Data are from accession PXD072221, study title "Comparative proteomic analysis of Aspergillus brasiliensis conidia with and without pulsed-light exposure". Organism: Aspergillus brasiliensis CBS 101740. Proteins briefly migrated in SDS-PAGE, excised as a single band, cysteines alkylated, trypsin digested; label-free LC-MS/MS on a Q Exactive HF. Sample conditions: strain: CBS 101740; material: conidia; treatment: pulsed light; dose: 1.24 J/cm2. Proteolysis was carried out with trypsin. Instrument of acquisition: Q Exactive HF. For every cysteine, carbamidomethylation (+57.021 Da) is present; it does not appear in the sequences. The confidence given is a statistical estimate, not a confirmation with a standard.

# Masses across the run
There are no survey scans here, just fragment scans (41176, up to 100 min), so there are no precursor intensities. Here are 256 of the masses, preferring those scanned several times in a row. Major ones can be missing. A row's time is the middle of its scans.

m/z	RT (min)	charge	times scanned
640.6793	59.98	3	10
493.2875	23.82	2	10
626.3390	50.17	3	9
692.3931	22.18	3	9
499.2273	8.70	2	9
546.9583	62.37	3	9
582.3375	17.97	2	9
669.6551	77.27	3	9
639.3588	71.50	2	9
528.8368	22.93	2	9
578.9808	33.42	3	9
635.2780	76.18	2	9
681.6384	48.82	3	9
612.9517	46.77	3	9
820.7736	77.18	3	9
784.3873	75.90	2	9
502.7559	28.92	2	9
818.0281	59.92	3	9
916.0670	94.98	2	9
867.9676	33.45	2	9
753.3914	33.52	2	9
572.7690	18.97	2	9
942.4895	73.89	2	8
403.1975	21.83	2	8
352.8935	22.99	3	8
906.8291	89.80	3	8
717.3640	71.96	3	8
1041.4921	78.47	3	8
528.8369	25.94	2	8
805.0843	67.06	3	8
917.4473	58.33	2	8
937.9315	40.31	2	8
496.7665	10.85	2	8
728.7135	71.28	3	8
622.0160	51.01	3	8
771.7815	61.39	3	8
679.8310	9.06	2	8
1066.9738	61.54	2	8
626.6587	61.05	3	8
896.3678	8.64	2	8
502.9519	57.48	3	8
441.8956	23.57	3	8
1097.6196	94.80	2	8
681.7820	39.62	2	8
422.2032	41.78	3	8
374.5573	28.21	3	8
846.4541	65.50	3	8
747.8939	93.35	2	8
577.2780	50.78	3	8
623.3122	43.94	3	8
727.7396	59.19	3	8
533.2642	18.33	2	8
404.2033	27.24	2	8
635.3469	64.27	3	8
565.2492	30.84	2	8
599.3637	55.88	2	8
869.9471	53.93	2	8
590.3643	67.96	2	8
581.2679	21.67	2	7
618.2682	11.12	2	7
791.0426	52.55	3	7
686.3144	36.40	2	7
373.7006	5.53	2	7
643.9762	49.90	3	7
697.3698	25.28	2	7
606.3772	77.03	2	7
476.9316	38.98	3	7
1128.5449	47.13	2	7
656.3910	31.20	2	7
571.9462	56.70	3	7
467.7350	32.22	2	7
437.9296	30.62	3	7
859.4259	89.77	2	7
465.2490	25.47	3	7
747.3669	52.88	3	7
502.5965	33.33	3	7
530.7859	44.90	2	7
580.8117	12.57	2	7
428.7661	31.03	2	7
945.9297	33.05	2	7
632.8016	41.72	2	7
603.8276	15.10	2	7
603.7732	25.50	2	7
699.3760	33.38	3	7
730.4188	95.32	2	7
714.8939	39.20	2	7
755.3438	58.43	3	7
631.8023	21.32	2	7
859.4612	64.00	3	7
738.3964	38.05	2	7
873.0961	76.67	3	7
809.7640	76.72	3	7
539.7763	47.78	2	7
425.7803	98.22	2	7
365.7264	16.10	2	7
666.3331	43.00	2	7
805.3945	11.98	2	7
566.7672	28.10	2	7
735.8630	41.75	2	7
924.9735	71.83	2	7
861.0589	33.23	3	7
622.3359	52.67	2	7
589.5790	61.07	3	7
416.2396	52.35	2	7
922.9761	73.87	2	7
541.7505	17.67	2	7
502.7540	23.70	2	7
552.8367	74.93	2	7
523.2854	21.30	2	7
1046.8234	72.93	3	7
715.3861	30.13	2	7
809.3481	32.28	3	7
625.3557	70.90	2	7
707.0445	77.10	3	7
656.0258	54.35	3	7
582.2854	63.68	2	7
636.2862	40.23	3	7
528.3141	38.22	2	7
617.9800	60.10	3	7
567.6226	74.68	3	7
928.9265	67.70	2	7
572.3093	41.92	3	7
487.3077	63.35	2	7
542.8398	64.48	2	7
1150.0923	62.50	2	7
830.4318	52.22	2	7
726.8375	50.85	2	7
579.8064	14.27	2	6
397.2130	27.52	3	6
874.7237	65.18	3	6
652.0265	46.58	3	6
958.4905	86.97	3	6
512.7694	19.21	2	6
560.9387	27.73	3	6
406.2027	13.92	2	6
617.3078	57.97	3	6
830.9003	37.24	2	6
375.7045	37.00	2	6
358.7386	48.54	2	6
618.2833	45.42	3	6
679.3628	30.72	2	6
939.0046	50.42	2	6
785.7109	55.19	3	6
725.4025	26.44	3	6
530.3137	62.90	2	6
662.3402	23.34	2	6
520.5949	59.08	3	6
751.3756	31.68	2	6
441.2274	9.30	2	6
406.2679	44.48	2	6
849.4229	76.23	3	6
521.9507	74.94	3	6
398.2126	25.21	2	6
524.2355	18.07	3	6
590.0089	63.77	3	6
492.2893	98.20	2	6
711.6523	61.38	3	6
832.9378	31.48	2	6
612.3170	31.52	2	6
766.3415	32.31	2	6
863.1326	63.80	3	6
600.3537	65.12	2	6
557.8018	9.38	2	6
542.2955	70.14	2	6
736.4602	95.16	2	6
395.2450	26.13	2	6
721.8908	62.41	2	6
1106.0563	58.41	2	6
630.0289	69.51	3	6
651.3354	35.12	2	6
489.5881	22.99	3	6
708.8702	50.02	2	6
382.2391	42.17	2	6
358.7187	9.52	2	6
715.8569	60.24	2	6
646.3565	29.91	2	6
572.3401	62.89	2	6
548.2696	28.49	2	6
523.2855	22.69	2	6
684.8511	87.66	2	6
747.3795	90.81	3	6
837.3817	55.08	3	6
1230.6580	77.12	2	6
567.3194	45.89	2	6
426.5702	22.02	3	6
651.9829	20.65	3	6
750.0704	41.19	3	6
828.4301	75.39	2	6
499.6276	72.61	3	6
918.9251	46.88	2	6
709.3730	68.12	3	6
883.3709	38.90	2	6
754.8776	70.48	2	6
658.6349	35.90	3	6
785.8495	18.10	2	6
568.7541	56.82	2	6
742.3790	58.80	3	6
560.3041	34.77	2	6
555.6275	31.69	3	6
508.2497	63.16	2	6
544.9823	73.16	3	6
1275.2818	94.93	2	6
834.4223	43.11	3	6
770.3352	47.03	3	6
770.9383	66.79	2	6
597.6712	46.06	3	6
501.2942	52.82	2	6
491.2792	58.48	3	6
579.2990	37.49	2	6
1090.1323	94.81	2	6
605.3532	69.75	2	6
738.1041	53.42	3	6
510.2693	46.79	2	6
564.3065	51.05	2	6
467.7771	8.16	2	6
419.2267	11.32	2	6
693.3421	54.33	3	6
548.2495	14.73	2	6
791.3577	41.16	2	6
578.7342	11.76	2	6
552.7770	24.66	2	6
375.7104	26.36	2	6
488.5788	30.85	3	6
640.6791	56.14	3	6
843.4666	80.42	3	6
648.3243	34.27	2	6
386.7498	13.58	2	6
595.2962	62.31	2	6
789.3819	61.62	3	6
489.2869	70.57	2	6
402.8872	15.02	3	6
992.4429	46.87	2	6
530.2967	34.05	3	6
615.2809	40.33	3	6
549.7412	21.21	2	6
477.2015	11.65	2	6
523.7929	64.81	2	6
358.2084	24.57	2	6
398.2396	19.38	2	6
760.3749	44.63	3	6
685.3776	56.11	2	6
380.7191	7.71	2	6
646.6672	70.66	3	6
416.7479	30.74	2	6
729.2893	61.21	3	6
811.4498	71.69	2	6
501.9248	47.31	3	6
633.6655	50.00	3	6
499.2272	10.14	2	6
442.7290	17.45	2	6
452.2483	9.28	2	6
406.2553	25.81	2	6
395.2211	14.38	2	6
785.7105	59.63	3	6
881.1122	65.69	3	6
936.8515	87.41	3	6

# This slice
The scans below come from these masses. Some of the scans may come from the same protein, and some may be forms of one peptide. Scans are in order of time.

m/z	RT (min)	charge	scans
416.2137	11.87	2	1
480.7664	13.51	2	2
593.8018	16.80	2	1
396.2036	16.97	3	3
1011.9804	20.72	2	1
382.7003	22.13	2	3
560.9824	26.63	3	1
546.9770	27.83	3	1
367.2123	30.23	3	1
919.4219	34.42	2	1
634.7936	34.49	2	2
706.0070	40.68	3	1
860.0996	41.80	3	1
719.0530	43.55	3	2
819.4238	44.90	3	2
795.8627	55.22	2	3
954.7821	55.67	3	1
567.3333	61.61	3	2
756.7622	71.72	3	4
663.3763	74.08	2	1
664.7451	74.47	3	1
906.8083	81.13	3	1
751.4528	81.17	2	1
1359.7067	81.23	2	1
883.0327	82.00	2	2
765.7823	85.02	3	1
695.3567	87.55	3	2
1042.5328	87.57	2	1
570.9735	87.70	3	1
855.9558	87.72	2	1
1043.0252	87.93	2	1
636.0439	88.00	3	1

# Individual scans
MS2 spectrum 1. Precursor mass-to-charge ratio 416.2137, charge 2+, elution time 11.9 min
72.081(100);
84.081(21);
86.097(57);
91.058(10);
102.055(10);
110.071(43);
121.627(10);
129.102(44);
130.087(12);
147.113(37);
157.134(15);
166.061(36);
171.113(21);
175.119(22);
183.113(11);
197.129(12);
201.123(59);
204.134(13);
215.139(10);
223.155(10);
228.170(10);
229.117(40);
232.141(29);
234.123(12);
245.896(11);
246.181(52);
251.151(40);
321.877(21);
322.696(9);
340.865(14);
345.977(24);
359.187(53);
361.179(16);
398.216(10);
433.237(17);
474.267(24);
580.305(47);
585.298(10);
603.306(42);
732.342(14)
Fragment annotation: 175.12 y1 +R; 232.14 y2 +G; 361.18 y3 +E; 474.27 y4 +L; 603.31 y5 +E; 732.34 y6 +E; 229.12 b2 +VE; 585.30 y5-H2O; 201.12 a2; 72.08 imm. V; 86.10 imm. L/I; 102.06 imm. E
Peptide matches:
1. VEELEGR, 99%
Protein: Adenylate kinase (ADK1, A0A1L9UN09)

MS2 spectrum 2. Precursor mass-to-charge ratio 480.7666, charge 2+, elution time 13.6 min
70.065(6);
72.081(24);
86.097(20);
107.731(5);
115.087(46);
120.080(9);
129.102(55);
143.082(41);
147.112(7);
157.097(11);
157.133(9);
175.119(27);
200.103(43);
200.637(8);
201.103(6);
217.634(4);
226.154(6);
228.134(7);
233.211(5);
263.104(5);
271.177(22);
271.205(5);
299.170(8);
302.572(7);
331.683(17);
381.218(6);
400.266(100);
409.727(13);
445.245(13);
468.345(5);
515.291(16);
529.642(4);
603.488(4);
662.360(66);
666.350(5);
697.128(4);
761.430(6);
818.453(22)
Fragment annotation: 175.12 y1 +R; 400.27 y3 +PK; 515.29 y4 +D; 662.36 y5 +F; 331.68 y5 2+; 761.43 y6 +V; 381.22 y6 2+; 818.45 y7 +G; 409.73 y7 2+; 445.25 y8 2+ +A; 143.08 b2 +AA; 200.10 b3 +G; 299.17 b4 +V; 115.09 a2; 271.18 a4; 129.10 internal GV-CO; 157.10 internal GV; 226.15 internal PK; 228.13 internal AGV; 263.10 internal FD; 70.07 imm. P; 72.08 imm. V; 120.08 imm. F; 201.10 b3 isotope
Peptide matches:
1. AAGVFDPKR, 99%
Protein: malate dehydrogenase (ASPBRDRAFT_67945, A0A1L9UC22)

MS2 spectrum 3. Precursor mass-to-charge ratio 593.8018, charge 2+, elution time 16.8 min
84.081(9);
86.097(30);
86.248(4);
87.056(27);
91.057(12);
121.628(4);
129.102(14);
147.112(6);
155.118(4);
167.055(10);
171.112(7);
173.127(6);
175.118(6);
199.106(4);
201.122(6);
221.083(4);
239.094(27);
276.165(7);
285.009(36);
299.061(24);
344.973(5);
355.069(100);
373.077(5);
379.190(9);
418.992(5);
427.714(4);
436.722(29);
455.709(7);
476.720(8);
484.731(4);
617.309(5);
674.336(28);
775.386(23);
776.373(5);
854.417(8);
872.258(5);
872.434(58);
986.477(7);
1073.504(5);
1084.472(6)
Fragment annotation: 175.12 y1 +R; 276.17 y2 +T; 617.31 y5 +GFH; 674.34 y6 +G; 775.39 y7 +T; 872.43 y8 +P; 436.72 y8 2+; 986.48 y9 +N; 1073.50 y10 +S; 201.12 b2 +LS; 379.19 y7-H2O 2+; 854.42 y8-H2O; 427.71 y8-H2O 2+; 484.73 y9-H2O 2+; 173.13 a2; 171.11 internal PT-CO; 199.11 internal PT; 86.10 imm. L/I; 87.06 imm. N
Peptide matches:
1. LSNPTGGFHTR, 99%
Protein: Ribosomal protein L30 ferredoxin-like fold domain-containing protein (ASPBRDRAFT_24561, A0A1L9UYV3)

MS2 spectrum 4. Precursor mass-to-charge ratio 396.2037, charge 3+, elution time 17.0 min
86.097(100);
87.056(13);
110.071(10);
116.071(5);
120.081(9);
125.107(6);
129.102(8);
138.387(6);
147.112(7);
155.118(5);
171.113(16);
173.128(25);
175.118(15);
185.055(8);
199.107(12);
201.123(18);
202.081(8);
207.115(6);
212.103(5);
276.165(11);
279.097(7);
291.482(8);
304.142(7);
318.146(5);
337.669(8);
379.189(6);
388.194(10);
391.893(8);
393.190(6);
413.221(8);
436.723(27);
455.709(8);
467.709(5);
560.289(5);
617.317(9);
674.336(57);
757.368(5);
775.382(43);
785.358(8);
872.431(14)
Same neutral mass as scan 3, in a different charge state and at about the same time. The peaks in common include scan 3's b2, y1, y2, y5, y6, y7, y8 and y8 2+.
Fragment annotation: 175.12 y1 +R; 276.17 y2 +T; 413.22 y3 +H; 207.12 y3 2+; 560.29 y4 +F; 617.32 y5 +G; 674.34 y6 +G; 337.67 y6 2+; 775.38 y7 +T; 388.19 y7 2+; 872.43 y8 +P; 436.72 y8 2+; 291.48 y8 3+; 201.12 b2 +LS; 757.37 y7-H2O; 379.19 y7-H2O 2+; 173.13 a2; 171.11 internal PT-CO; 199.11 internal PT; 202.08 internal SN; 212.10 internal NP; 86.10 imm. L/I; 87.06 imm. N; 110.07 imm. H; 120.08 imm. F
Peptide matches:
1. LSNPTGGFHTR, 99%
Protein: Ribosomal protein L30 ferredoxin-like fold domain-containing protein (ASPBRDRAFT_24561, A0A1L9UYV3)

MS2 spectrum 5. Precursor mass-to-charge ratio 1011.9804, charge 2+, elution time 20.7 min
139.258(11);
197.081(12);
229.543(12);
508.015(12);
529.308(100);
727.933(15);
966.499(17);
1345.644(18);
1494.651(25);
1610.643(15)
Fragment annotation: 529.31 y5; 966.50 y9; 1345.64 y12 +EYS; 1494.65 b13
Peptide matches:
1. AETFTQEYSGHKDPSAVR, 60%
Protein: malate dehydrogenase (ASPBRDRAFT_67945, A0A1L9UC22), if the peptide is right

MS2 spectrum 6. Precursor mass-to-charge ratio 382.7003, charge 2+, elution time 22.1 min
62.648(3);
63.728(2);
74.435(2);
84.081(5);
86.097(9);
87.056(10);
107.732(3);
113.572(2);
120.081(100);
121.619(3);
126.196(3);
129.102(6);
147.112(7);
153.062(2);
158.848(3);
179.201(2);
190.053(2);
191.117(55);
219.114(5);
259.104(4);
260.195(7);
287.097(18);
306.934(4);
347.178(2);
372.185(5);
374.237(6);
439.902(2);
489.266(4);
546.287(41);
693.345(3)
Fragment annotation: 147.11 y1 +K; 260.20 y2 +L; 374.24 y3 +N; 489.27 y4 +D; 546.29 y5 +G; 693.35 y6 +F; 347.18 y6 2+; 219.11 b2 +AF; 129.10 y1-H2O; 191.12 a2; 287.10 internal GDN; 84.08 imm. K-NH3; 86.10 imm. L/I; 87.06 imm. N; 120.08 imm. F
Peptide matches:
1. AFGDNLK, 99%
Protein: Dienelactone hydrolase domain-containing protein (ASPBRDRAFT_45203, A0A1L9UE08)

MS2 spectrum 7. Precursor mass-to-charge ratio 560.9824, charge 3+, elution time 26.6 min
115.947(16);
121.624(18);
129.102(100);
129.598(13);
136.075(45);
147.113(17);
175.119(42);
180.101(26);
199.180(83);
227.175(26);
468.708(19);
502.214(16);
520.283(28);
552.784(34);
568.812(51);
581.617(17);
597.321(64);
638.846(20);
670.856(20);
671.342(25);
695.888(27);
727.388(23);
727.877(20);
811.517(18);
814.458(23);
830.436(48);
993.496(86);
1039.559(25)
Fragment annotation: 175.12 y1 +R; 814.46 y8; 1039.56 y11 +PGA; 520.28 y11 2+; 568.81 y12 2+ +P; 597.32 y13 2+ +G; 727.39 y15 2+ +LM(ox); 227.18 b2 +II; 695.89 b15-H2O 2+; 199.18 a2
Peptide matches:
1. IILM(ox)GPPGAGKGTQAPR via the M+1 peak, 90%
Protein: Adenylate kinase (ADK1, A0A1L9UN09)

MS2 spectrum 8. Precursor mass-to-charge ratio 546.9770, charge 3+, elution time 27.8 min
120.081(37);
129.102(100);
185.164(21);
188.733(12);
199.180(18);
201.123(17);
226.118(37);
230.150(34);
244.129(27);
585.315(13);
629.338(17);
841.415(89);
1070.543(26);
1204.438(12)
Fragment annotation: 629.34 y5; 841.42 y7 +PD; 585.32 y10 2+ +VTK; 244.13 b3 +GSV; 226.12 b3-H2O; 201.12 internal VT; 230.15 internal TK
Peptide matches:
1. GSVLIVTKPDQTQPR, 90%
Protein: PhoD-like phosphatase domain-containing protein (ASPBRDRAFT_54107, A0A1L9UR14)

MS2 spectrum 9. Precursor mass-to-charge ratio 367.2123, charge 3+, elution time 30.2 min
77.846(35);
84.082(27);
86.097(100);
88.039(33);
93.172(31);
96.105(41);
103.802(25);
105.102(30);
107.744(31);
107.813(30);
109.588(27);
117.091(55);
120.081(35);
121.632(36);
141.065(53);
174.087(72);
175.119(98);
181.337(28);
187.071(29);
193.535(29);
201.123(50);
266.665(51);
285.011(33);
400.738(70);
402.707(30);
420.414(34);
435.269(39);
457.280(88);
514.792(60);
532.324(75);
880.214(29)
Fragment annotation: 175.12 y1 +R; 400.74 y6 2+; 457.28 y7 2+ +L; 514.79 y8 2+ +D; 187.07 b2 +AD; 86.10 imm. L/I; 88.04 imm. D
Peptide matches:
1. ADLNLEIRR, 90%
Protein: SWIRM domain-containing protein (ASPBRDRAFT_54213, A0A1L9UKW2)

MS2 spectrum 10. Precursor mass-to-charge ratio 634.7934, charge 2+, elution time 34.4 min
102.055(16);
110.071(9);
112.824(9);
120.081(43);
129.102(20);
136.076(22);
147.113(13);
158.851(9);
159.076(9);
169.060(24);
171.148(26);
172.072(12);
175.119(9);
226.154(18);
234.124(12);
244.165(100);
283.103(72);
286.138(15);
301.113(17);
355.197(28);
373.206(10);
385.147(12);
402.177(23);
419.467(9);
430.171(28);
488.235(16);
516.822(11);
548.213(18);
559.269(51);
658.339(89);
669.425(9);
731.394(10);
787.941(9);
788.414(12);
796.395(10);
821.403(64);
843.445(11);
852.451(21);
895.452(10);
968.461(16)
Fragment annotation: 147.11 y1 +K; 244.17 y2 +P; 373.21 y3 +E; 488.24 y4 +D; 559.27 y5 +A; 658.34 y6 +V; 821.40 y7 +Y; 968.46 y8 +F; 301.11 b3 +EGN; 129.10 y1-H2O; 226.15 y2-H2O; 355.20 y3-H2O; 169.06 b2-H2O; 283.10 b3-H2O; 430.17 b4-H2O; 102.06 a1; 159.08 a2; 172.07 internal GN; 286.14 internal VAD; 120.08 imm. F; 136.08 imm. Y
Peptide matches:
1. EGNFYVADEPK, 99%
Protein: Ribosomal protein L30 ferredoxin-like fold domain-containing protein (ASPBRDRAFT_24561, A0A1L9UYV3)

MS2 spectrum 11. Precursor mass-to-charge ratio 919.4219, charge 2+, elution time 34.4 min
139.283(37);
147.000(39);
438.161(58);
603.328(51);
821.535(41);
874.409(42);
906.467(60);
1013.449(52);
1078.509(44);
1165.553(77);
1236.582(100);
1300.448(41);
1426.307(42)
Fragment annotation: 603.33 y6; 906.47 y9 +GFV; 1078.51 y11 +GD; 1165.55 y12 +S; 1236.58 y13 +A
Peptide matches:
1. QDGTAEASGDGFVGQATAR, 90%
Protein: RuvB-like helicase (ASPBRDRAFT_30720, A0A1L9UH03)

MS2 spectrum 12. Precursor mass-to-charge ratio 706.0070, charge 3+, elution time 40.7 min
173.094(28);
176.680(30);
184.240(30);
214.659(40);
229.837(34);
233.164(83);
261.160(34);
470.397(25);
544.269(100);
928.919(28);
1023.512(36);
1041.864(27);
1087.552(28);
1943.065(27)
Fragment annotation: 544.27 y5; 261.16 b2 +LF; 1023.51 y10-CH4SO; 233.16 a2
Peptide matches:
1. LFTAAVQCHPAM(ox)LDPNDAK via the M+1 peak, 55%
Protein: Dienelactone hydrolase domain-containing protein (ASPBRDRAFT_45203, A0A1L9UE08), if the peptide is right

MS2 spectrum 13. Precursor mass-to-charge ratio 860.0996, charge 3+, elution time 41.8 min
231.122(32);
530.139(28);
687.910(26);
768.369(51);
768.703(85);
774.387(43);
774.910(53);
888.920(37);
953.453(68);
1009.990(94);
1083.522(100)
Fragment annotation: 774.39 y13 2+; 888.92 y16 2+ +GGD; 953.45 y17 2+ +E; 1009.99 y18 2+ +I; 1083.52 y19 2+ +F; 768.37 y20 3+ +H; 768.70 y20 3+ isotope
Peptide matches:
1. FKHFIEGGDYGNREENINGLIR, 60%
Protein: Ribosomal protein L30 ferredoxin-like fold domain-containing protein (ASPBRDRAFT_24561, A0A1L9UYV3), if the peptide is right

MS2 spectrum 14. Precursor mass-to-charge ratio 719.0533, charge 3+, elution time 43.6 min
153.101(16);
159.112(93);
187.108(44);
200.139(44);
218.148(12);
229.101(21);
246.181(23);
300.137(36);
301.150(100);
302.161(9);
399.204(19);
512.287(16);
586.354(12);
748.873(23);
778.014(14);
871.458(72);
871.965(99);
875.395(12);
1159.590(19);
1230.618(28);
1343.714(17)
Fragment annotation: 246.18 y2 +VK; 586.35 y5 +PKD; 1159.59 y10; 1230.62 y11 +A; 1343.71 y12 +L; 871.46 y16 2+; 187.11 b2 +SV; 301.15 b3 +N; 159.11 a2; 229.10 internal PM; 300.14 internal PMA; 399.20 internal PMAV; 512.29 internal PMAVL; 871.97 y16 2+ isotope
Peptide matches:
1. SVNIPMAVLASKDENPKDVK, 90%
Protein: Dienelactone hydrolase domain-containing protein (ASPBRDRAFT_45203, A0A1L9UE08)

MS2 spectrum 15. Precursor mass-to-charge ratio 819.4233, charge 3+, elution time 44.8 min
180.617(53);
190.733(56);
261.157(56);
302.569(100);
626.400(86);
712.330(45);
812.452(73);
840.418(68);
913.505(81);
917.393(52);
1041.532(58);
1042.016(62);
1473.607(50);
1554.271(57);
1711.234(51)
Fragment annotation: 626.40 y5; 812.45 y7 +GE; 913.51 y8 +T; 1041.53 y18 2+; 261.16 b2 +IF; 712.33 internal PPKEEM
Peptide matches:
1. IFNPPKEEMKDDVTGEPLIQR, 90%
Protein: Adenylate kinase (ADK1, A0A1L9UN09)

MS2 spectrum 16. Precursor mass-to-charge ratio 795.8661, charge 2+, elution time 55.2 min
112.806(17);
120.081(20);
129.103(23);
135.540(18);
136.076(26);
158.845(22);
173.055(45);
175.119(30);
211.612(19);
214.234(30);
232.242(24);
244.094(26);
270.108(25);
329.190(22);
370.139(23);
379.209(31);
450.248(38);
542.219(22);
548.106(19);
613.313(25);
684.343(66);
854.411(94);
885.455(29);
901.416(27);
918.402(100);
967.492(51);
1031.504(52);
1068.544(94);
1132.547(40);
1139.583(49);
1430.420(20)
Fragment annotation: 175.12 y1 +R; 379.21 y3 +GF; 450.25 y4 +A; 613.31 y5 +Y; 684.34 y6 +A; 918.40 y8 +SM(ox); 1031.50 y9 +L; 1132.55 y10 +T; 173.06 b2 +DG; 244.09 b3 +A; 854.41 y8-CH4SO; 1068.54 y10-CH4SO; 1139.58 y11-CH4SO; 370.14 b5-H2O; 542.22 b7-H2O; 120.08 imm. F; 136.08 imm. Y
Peptide matches:
1. DGAGSATLSM(ox)AYAGFR, 99%
Protein: malate dehydrogenase (ASPBRDRAFT_67945, A0A1L9UC22)

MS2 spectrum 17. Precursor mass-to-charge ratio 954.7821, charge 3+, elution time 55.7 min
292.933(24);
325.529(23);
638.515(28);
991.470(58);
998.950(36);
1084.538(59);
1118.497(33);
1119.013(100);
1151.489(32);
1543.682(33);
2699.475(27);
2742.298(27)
Fragment annotation: 991.47 y8; 1151.49 y9 +C; 998.95 y16 2+; 1118.50 y19 2+ +PAA
Peptide matches:
1. ATPATANPAAPDNKYDLCPNCFLQGR, 60%
Protein: SWIRM domain-containing protein (ASPBRDRAFT_54213, A0A1L9UKW2), if the peptide is right

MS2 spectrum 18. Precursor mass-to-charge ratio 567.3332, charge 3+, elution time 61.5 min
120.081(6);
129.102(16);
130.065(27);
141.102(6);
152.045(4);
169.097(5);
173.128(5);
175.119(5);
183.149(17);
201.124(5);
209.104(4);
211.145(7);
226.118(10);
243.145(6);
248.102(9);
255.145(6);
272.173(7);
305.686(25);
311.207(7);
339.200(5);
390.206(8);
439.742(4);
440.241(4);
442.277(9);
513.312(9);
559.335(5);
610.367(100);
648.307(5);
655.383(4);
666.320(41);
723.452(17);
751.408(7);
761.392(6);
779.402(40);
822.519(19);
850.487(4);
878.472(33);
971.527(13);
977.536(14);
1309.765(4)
Fragment annotation: 175.12 y1 +R; 272.17 y2 +P; 442.28 y4 +GI; 513.31 y5 +A; 610.37 y6 +P; 305.69 y6 2+; 723.45 y7 +I; 822.52 y8 +V; 209.10 b2 +HA; 666.32 b7; 779.40 b8 +I; 390.21 b8 2+; 878.47 b9 +V; 439.74 b9 2+; 977.54 b10 +V; 255.15 y2-NH3; 648.31 b7-H2O; 761.39 b8-H2O; 751.41 a8; 141.10 internal PA-CO; 169.10 internal PA; 183.15 internal IP-CO; 211.15 internal IP; 226.12 internal PAG; 339.20 internal IPAG; 440.24 b9 2+ isotope
Peptide matches:
1. HALTGADIVVIPAGIPR, 99%
Protein: malate dehydrogenase (ASPBRDRAFT_67945, A0A1L9UC22)

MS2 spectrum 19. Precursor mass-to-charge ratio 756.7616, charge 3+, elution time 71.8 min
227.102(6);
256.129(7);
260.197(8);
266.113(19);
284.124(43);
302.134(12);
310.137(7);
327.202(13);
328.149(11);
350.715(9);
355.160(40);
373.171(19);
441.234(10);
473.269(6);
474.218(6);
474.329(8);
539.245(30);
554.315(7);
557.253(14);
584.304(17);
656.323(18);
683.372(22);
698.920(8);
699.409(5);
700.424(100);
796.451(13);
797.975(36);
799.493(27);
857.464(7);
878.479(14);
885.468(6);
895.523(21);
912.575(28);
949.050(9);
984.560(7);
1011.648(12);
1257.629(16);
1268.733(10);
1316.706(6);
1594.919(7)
Fragment annotation: 260.20 y2 +LK; 474.33 y4 +TL; 700.42 y6 +PE; 350.72 y6 2+; 799.49 y7 +V; 912.58 y8 +L; 1011.65 y9 +V; 1268.73 y11 +EQ; 698.92 y12 2+ +K; 1594.92 y14 +PT; 797.98 y14 2+; 302.13 b3 +(ac)-AST; 373.17 b4 +A; 474.22 b5 +T; 1257.63 b12; 284.12 b3-H2O; 355.16 b4-H2O; 557.25 b6-H2O; 656.32 b7-H2O; 227.10 internal PE; 310.14 internal PET-H2O; 327.20 internal PTK; 328.15 internal PET; 441.23 internal PETL; 554.32 internal PETLL; 584.30 internal PTKEQ; 683.37 internal PTKEQV
Peptide matches:
1. (ac)-ASTATTVPTKEQVLVPETLLK, 99%
Protein: Ribosomal protein L30 ferredoxin-like fold domain-containing protein (ASPBRDRAFT_24561, A0A1L9UYV3)

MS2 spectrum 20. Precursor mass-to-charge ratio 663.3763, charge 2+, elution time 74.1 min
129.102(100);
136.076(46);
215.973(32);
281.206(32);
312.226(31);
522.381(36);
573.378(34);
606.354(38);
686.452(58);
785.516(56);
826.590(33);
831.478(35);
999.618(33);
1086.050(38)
Fragment annotation: 573.38 y5; 686.45 y6 +I; 785.52 y7 +V; 999.62 y9 +DV; 606.35 y11 2+ +PD; 312.23 internal VVI
Peptide matches:
1. NPDDVVITLALR, 90%
Protein: Uncharacterized protein (ASPBRDRAFT_28861, A0A1L9UPP3)

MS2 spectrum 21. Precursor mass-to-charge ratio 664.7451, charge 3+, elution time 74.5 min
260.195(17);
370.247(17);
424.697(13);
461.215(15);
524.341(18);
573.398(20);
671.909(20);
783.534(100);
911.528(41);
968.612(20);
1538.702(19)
Fragment annotation: 260.20 y2 +LK; 573.40 y5 +SLL; 783.53 y7 +PL; 968.61 y9 +GQ; 370.25 b4; 911.53 b11; 524.34 internal PLSLL
Peptide matches:
1. VKAAVLGASGGIGQPLSLLLK, 90%
Protein: malate dehydrogenase (ASPBRDRAFT_67945, A0A1L9UC22)

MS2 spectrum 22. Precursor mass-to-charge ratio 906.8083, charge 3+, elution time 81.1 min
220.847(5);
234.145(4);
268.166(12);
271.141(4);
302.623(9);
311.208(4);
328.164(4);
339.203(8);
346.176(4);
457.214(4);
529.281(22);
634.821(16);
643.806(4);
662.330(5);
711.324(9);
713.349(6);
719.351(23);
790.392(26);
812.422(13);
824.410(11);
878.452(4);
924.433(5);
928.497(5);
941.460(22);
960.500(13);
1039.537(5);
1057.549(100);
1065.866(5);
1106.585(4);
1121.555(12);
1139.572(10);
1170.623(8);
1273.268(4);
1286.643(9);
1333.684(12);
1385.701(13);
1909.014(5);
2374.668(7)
Fragment annotation: 234.15 y2 +SK; 662.33 y6; 719.35 y7 +G; 790.39 y8 +A; 960.50 y10 +GI; 1057.55 y11 +P; 529.28 y11 2+; 1170.62 y12 +L; 1333.68 y13 +Y; 271.14 b3 +AAQ; 328.16 b4 +G; 713.35 b8; 812.42 b9 +V; 941.46 b10 +E; 1139.57 b12 +PT; 1286.64 b13 +F; 1385.70 b14 +V; 1039.54 y11-H2O; 924.43 b10-NH3; 1121.56 b12-H2O; 268.17 internal LPG; 339.20 internal PGIA; 346.18 internal PTF
Peptide matches:
1. AAQGQSGIVEPTFVYLPGIAGGEEISK, 99%
Protein: malate dehydrogenase (ASPBRDRAFT_67945, A0A1L9UC22)

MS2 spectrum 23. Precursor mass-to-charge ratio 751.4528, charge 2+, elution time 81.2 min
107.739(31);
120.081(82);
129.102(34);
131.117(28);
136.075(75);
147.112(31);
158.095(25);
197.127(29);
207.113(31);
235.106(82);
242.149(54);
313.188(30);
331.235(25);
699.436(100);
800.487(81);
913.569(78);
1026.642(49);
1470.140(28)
Fragment annotation: 147.11 y1 +K; 331.24 y3 +LA; 699.44 y7; 800.49 y8 +T; 913.57 y9 +L; 1026.64 y10 +L; 235.11 b2 +YA; 129.10 y1-H2O; 207.11 a2; 242.15 internal LQ; 313.19 internal ALQ; 136.08 imm. Y
Peptide matches:
1. YALQLLTPASILAK, 99%
Protein: RuvB-like helicase (ASPBRDRAFT_30720, A0A1L9UH03)

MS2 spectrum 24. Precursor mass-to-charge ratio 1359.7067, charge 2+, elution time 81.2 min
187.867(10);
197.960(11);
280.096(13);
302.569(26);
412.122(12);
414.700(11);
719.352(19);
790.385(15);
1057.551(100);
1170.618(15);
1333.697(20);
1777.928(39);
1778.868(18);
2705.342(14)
Same neutral mass as scan 22, at another charge and at about the same time. Shared peaks include scan 22's y7, y8, y11, y12 and y13.
Fragment annotation: 719.35 y7; 790.39 y8 +A; 1057.55 y11 +PGI; 1170.62 y12 +L; 1333.70 y13 +Y; 1777.93 y17
Peptide matches:
1. AAQGQSGIVEPTFVYLPGIAGGEEISK, 60%
Protein: malate dehydrogenase (ASPBRDRAFT_67945, A0A1L9UC22), if the peptide is right

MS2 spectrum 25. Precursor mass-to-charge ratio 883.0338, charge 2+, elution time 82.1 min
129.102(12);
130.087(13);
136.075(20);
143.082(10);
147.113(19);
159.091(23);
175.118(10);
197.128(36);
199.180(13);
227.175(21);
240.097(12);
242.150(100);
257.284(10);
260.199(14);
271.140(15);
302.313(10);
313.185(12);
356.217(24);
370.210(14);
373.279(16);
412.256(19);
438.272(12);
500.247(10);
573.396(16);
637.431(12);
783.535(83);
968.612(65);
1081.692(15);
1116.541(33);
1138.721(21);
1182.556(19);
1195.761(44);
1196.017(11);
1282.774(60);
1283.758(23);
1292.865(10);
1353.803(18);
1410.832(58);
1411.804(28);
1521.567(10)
Against scan 21, this peptide measures about 227.16 Da lighter. The peaks in common include scan 21's y2, y5, y7 and y9. Moved by the same mass: that scan's b4 to 143.08 (b2 here).
Fragment annotation: 147.11 y1 +K; 260.20 y2 +L; 373.28 y3 +L; 573.40 y5 +SL; 783.54 y7 +PL; 968.61 y9 +GQ; 1081.69 y10 +I; 1138.72 y11 +G; 1282.77 y13 +SG; 1353.80 y14 +A; 1410.83 y15 +G; 143.08 b2 +AA; 242.15 b3 +V; 412.26 b5 +LG; 129.10 y1-H2O; 130.09 y1-NH3; 199.18 internal LL-CO; 227.18 internal LL; 637.43 internal PLSLLL
Peptide matches:
1. AAVLGASGGIGQPLSLLLK, 99%
Protein: malate dehydrogenase (ASPBRDRAFT_67945, A0A1L9UC22)

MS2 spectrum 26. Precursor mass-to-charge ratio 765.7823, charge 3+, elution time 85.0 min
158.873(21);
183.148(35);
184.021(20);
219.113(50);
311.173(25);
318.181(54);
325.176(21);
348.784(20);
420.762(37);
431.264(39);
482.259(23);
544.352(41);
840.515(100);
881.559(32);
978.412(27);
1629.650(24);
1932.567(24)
Fragment annotation: 840.52 y8; 420.76 y8 2+; 219.11 b2 +AF; 318.18 b3 +V; 431.26 b4 +L; 544.35 b5 +I; 311.17 internal NPV; 482.26 internal PIAAE
Peptide matches:
1. AFVLIISNPVNSTVPIAAEVLK, 60%
Protein: malate dehydrogenase (ASPBRDRAFT_67945, A0A1L9UC22), if the peptide is right

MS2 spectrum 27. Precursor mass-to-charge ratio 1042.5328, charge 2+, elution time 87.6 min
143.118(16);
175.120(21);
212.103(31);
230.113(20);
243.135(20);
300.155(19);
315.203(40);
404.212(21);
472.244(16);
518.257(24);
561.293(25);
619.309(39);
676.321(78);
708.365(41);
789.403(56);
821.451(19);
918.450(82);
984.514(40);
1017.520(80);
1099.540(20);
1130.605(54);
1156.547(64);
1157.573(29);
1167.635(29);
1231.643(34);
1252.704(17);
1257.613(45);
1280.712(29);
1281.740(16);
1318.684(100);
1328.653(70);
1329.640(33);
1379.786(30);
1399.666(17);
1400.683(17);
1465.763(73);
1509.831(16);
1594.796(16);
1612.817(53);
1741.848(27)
Fragment annotation: 404.21 y4; 518.26 y5 +N; 676.32 y7 +GT; 789.40 y8 +L; 918.45 y9 +E; 1017.52 y10 +V; 1130.61 y11 +L; 1231.64 y12 +T; 1318.68 y13 +S; 1612.82 y15 +FF; 1741.85 y16 +E; 230.11 b3 +ATG; 472.24 b5 +LE; 619.31 b6 +F; 1465.76 b14; 1594.80 y15-H2O; 212.10 b3-H2O; 243.14 internal LE; 300.16 internal GLE
Peptide matches:
1. ATGLEFFSTLVELGTNGAEK, 99%
Protein: malate dehydrogenase (ASPBRDRAFT_67945, A0A1L9UC22)

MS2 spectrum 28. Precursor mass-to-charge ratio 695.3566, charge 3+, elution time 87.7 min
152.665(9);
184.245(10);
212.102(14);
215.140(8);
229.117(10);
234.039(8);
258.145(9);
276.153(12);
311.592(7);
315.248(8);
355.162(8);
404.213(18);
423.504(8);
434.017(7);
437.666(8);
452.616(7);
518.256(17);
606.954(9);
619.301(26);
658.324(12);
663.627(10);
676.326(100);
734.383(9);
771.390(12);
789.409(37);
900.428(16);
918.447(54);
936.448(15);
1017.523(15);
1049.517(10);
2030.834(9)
Same neutral mass as scan 27, in a different charge state and at about the same time. The peaks in common include that scan's b6, y4, y5, y7, y8, y9 and y10.
Fragment annotation: 276.15 y2 +EK; 404.21 y4 +GA; 518.26 y5 +N; 676.33 y7 +GT; 789.41 y8 +L; 918.45 y9 +E; 1017.52 y10 +V; 619.30 b6; 258.15 y2-H2O; 658.32 y7-H2O; 771.39 y8-H2O; 900.43 y9-H2O; 212.10 b3-H2O; 936.45 b9-H2O; 1049.52 b10-H2O; 215.14 internal TL; 229.12 internal VE
Peptide matches:
1. ATGLEFFSTLVELGTNGAEK, 90%
Protein: malate dehydrogenase (ASPBRDRAFT_67945, A0A1L9UC22)

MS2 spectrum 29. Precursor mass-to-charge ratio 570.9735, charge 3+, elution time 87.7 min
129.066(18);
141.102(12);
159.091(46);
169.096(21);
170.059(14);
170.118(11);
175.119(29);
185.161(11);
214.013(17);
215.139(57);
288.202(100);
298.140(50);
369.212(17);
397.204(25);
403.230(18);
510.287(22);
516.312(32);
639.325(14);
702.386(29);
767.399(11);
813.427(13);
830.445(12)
Fragment annotation: 175.12 y1 +R; 288.20 y2 +L; 403.23 y3 +D; 516.31 y4 +L; 702.39 y5 +W; 830.45 y6 +Q; 639.33 b6; 813.43 y6-NH3; 215.14 a2; 141.10 internal PA-CO; 169.10 internal PA; 298.14 internal PAE; 397.20 internal PAEV; 510.29 internal PAEVL; 159.09 imm. W
Peptide matches:
1. EIPAEVLEQWLDLR, 99%
Protein: Eukaryotic translation initiation factor 3 subunit K (ASPBRDRAFT_196149, A0A1L9UJZ5)

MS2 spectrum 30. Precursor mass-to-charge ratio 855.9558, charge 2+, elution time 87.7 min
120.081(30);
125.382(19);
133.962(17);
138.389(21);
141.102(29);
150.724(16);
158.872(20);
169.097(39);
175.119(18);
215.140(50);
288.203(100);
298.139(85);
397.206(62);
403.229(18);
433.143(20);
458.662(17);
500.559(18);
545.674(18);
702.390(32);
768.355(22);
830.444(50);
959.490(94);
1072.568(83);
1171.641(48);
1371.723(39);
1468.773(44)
Same neutral mass as scan 29, in a different charge state and at about the same time. The peaks in common include that scan's y1, y2, y3, y5 and y6.
Fragment annotation: 175.12 y1 +R; 288.20 y2 +L; 403.23 y3 +D; 702.39 y5 +WL; 830.44 y6 +Q; 959.49 y7 +E; 1072.57 y8 +L; 1171.64 y9 +V; 1371.72 y11 +AE; 1468.77 y12 +P; 215.14 a2; 141.10 internal PA-CO; 169.10 internal PA; 298.14 internal PAE; 397.21 internal PAEV
Peptide matches:
1. EIPAEVLEQWLDLR, 99%
Protein: Eukaryotic translation initiation factor 3 subunit K (ASPBRDRAFT_196149, A0A1L9UJZ5)

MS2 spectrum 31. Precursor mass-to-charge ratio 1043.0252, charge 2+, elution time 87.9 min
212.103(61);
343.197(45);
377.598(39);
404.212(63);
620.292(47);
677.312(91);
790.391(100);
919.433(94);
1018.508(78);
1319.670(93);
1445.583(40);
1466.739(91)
Compared with scan 27, the neutral mass is about 0.98 Da heavier. Recurring here: that scan's y4. Moved by the same mass: scan 27's y7 to 677.31, y8 to 790.39, y9 to 919.43, y10 to 1018.51, y13 to 1319.67.
Fragment annotation: 404.21 y4; 620.29 y6 +TN(deam); 677.31 y7 +G; 790.39 y8 +L; 919.43 y9 +E; 1018.51 y10 +V; 1319.67 y13 +STL; 1466.74 y14 +F; 343.20 b4; 212.10 b3-H2O
Peptide matches:
1. ATGLEFFSTLVELGTN(deam)GAEK, 90%
Protein: malate dehydrogenase (ASPBRDRAFT_67945, A0A1L9UC22)

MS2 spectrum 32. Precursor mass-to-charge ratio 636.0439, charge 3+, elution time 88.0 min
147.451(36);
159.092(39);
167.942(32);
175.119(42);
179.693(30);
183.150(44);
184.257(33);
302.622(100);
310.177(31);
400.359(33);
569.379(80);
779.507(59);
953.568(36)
Fragment annotation: 175.12 y1 +R; 569.38 y5; 779.51 y7 +PI; 953.57 y9 +SS; 159.09 imm. W
Peptide matches:
1. LAWLENILSSPIIAPIR, 90%
Protein: PhoD-like phosphatase domain-containing protein (ASPBRDRAFT_54107, A0A1L9UR14)

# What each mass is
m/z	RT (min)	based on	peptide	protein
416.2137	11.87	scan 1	VEELEGR	ADK1
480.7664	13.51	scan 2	AAGVFDPKR	malate dehydrogenase (A0A1L9UC22)
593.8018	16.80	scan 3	LSNPTGGFHTR	Ribosomal protein L30 ferredoxin-like fold domain-containing protein (A0A1L9UYV3)
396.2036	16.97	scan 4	LSNPTGGFHTR	Ribosomal protein L30 ferredoxin-like fold domain-containing protein (A0A1L9UYV3)
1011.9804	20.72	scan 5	AETFTQEYSGHKDPSAVR (uncertain)	malate dehydrogenase (A0A1L9UC22), if the peptide is right
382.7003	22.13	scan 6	AFGDNLK	Dienelactone hydrolase domain-containing protein (A0A1L9UE08)
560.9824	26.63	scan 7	IILM(ox)GPPGAGKGTQAPR via the M+1 peak	ADK1
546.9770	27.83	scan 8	GSVLIVTKPDQTQPR	PhoD-like phosphatase domain-containing protein (A0A1L9UR14)
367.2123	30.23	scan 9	ADLNLEIRR	SWIRM domain-containing protein (A0A1L9UKW2)
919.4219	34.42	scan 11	QDGTAEASGDGFVGQATAR	RuvB-like helicase (A0A1L9UH03)
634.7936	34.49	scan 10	EGNFYVADEPK	Ribosomal protein L30 ferredoxin-like fold domain-containing protein (A0A1L9UYV3)
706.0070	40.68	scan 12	LFTAAVQCHPAM(ox)LDPNDAK via the M+1 peak (uncertain)	Dienelactone hydrolase domain-containing protein (A0A1L9UE08), if the peptide is right
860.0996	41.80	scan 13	FKHFIEGGDYGNREENINGLIR (uncertain)	Ribosomal protein L30 ferredoxin-like fold domain-containing protein (A0A1L9UYV3), if the peptide is right
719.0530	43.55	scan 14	SVNIPMAVLASKDENPKDVK	Dienelactone hydrolase domain-containing protein (A0A1L9UE08)
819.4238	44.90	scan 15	IFNPPKEEMKDDVTGEPLIQR	ADK1
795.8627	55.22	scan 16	DGAGSATLSM(ox)AYAGFR	malate dehydrogenase (A0A1L9UC22)
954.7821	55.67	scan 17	ATPATANPAAPDNKYDLCPNCFLQGR (uncertain)	SWIRM domain-containing protein (A0A1L9UKW2), if the peptide is right
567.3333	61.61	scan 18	HALTGADIVVIPAGIPR	malate dehydrogenase (A0A1L9UC22)
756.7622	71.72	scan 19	(ac)-ASTATTVPTKEQVLVPETLLK	Ribosomal protein L30 ferredoxin-like fold domain-containing protein (A0A1L9UYV3)
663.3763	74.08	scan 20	NPDDVVITLALR	Uncharacterized protein (A0A1L9UPP3)
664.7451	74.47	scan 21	VKAAVLGASGGIGQPLSLLLK	malate dehydrogenase (A0A1L9UC22)
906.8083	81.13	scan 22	AAQGQSGIVEPTFVYLPGIAGGEEISK	malate dehydrogenase (A0A1L9UC22)
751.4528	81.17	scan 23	YALQLLTPASILAK	RuvB-like helicase (A0A1L9UH03)
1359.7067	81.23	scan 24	AAQGQSGIVEPTFVYLPGIAGGEEISK (uncertain)	malate dehydrogenase (A0A1L9UC22), if the peptide is right
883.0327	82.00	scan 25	AAVLGASGGIGQPLSLLLK	malate dehydrogenase (A0A1L9UC22)
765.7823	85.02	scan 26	AFVLIISNPVNSTVPIAAEVLK (uncertain)	malate dehydrogenase (A0A1L9UC22), if the peptide is right
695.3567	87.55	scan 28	ATGLEFFSTLVELGTNGAEK	malate dehydrogenase (A0A1L9UC22)
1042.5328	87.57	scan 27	ATGLEFFSTLVELGTNGAEK	malate dehydrogenase (A0A1L9UC22)
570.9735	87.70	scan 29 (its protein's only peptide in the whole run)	EIPAEVLEQWLDLR	Eukaryotic translation initiation factor 3 subunit K (A0A1L9UJZ5) (rests on one peptide)
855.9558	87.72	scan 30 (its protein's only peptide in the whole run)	EIPAEVLEQWLDLR	Eukaryotic translation initiation factor 3 subunit K (A0A1L9UJZ5) (rests on one peptide)
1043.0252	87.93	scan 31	ATGLEFFSTLVELGTN(deam)GAEK	malate dehydrogenase (A0A1L9UC22)
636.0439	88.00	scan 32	LAWLENILSSPIIAPIR	PhoD-like phosphatase domain-containing protein (A0A1L9UR14)

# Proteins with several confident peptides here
- Scans 1, 7 and 15: 3 peptides of Adenylate kinase (ADK1, A0A1L9UN09). These scans cover residues 23-29, 45-61 and 183-203 of its 258 residues.
- Scans 2, 16, 18, 21, 22, 25, 27, 28 and 31: 7 peptides of malate dehydrogenase (ASPBRDRAFT_67945, A0A1L9UC22). These scans cover residues 2-22, 66-82, 135-143, 221-236 and 244-290 of its 330 residues. Scans 5, 24 and 26 may belong here too.
- Scans 3, 4, 10 and 19: 3 peptides of Ribosomal protein L30 ferredoxin-like fold domain-containing protein (ASPBRDRAFT_24561, A0A1L9UYV3). These scans cover residues 2-22, 80-90 and 215-225 of its 251 residues. Scan 13 may belong here too.
- Scans 6 and 14: 2 peptides of Dienelactone hydrolase domain-containing protein (ASPBRDRAFT_45203, A0A1L9UE08). These scans cover residues 215-241 of its 287 residues. Scan 12 may belong here too.
- Scans 8 and 32: 2 peptides of PhoD-like phosphatase domain-containing protein (ASPBRDRAFT_54107, A0A1L9UR14). These scans cover residues 47-61 and 425-441 of its 722 residues.
- Scans 11 and 23: 2 peptides of RuvB-like helicase (ASPBRDRAFT_30720, A0A1L9UH03). These scans cover residues 29-47 and 406-419 of its 458 residues.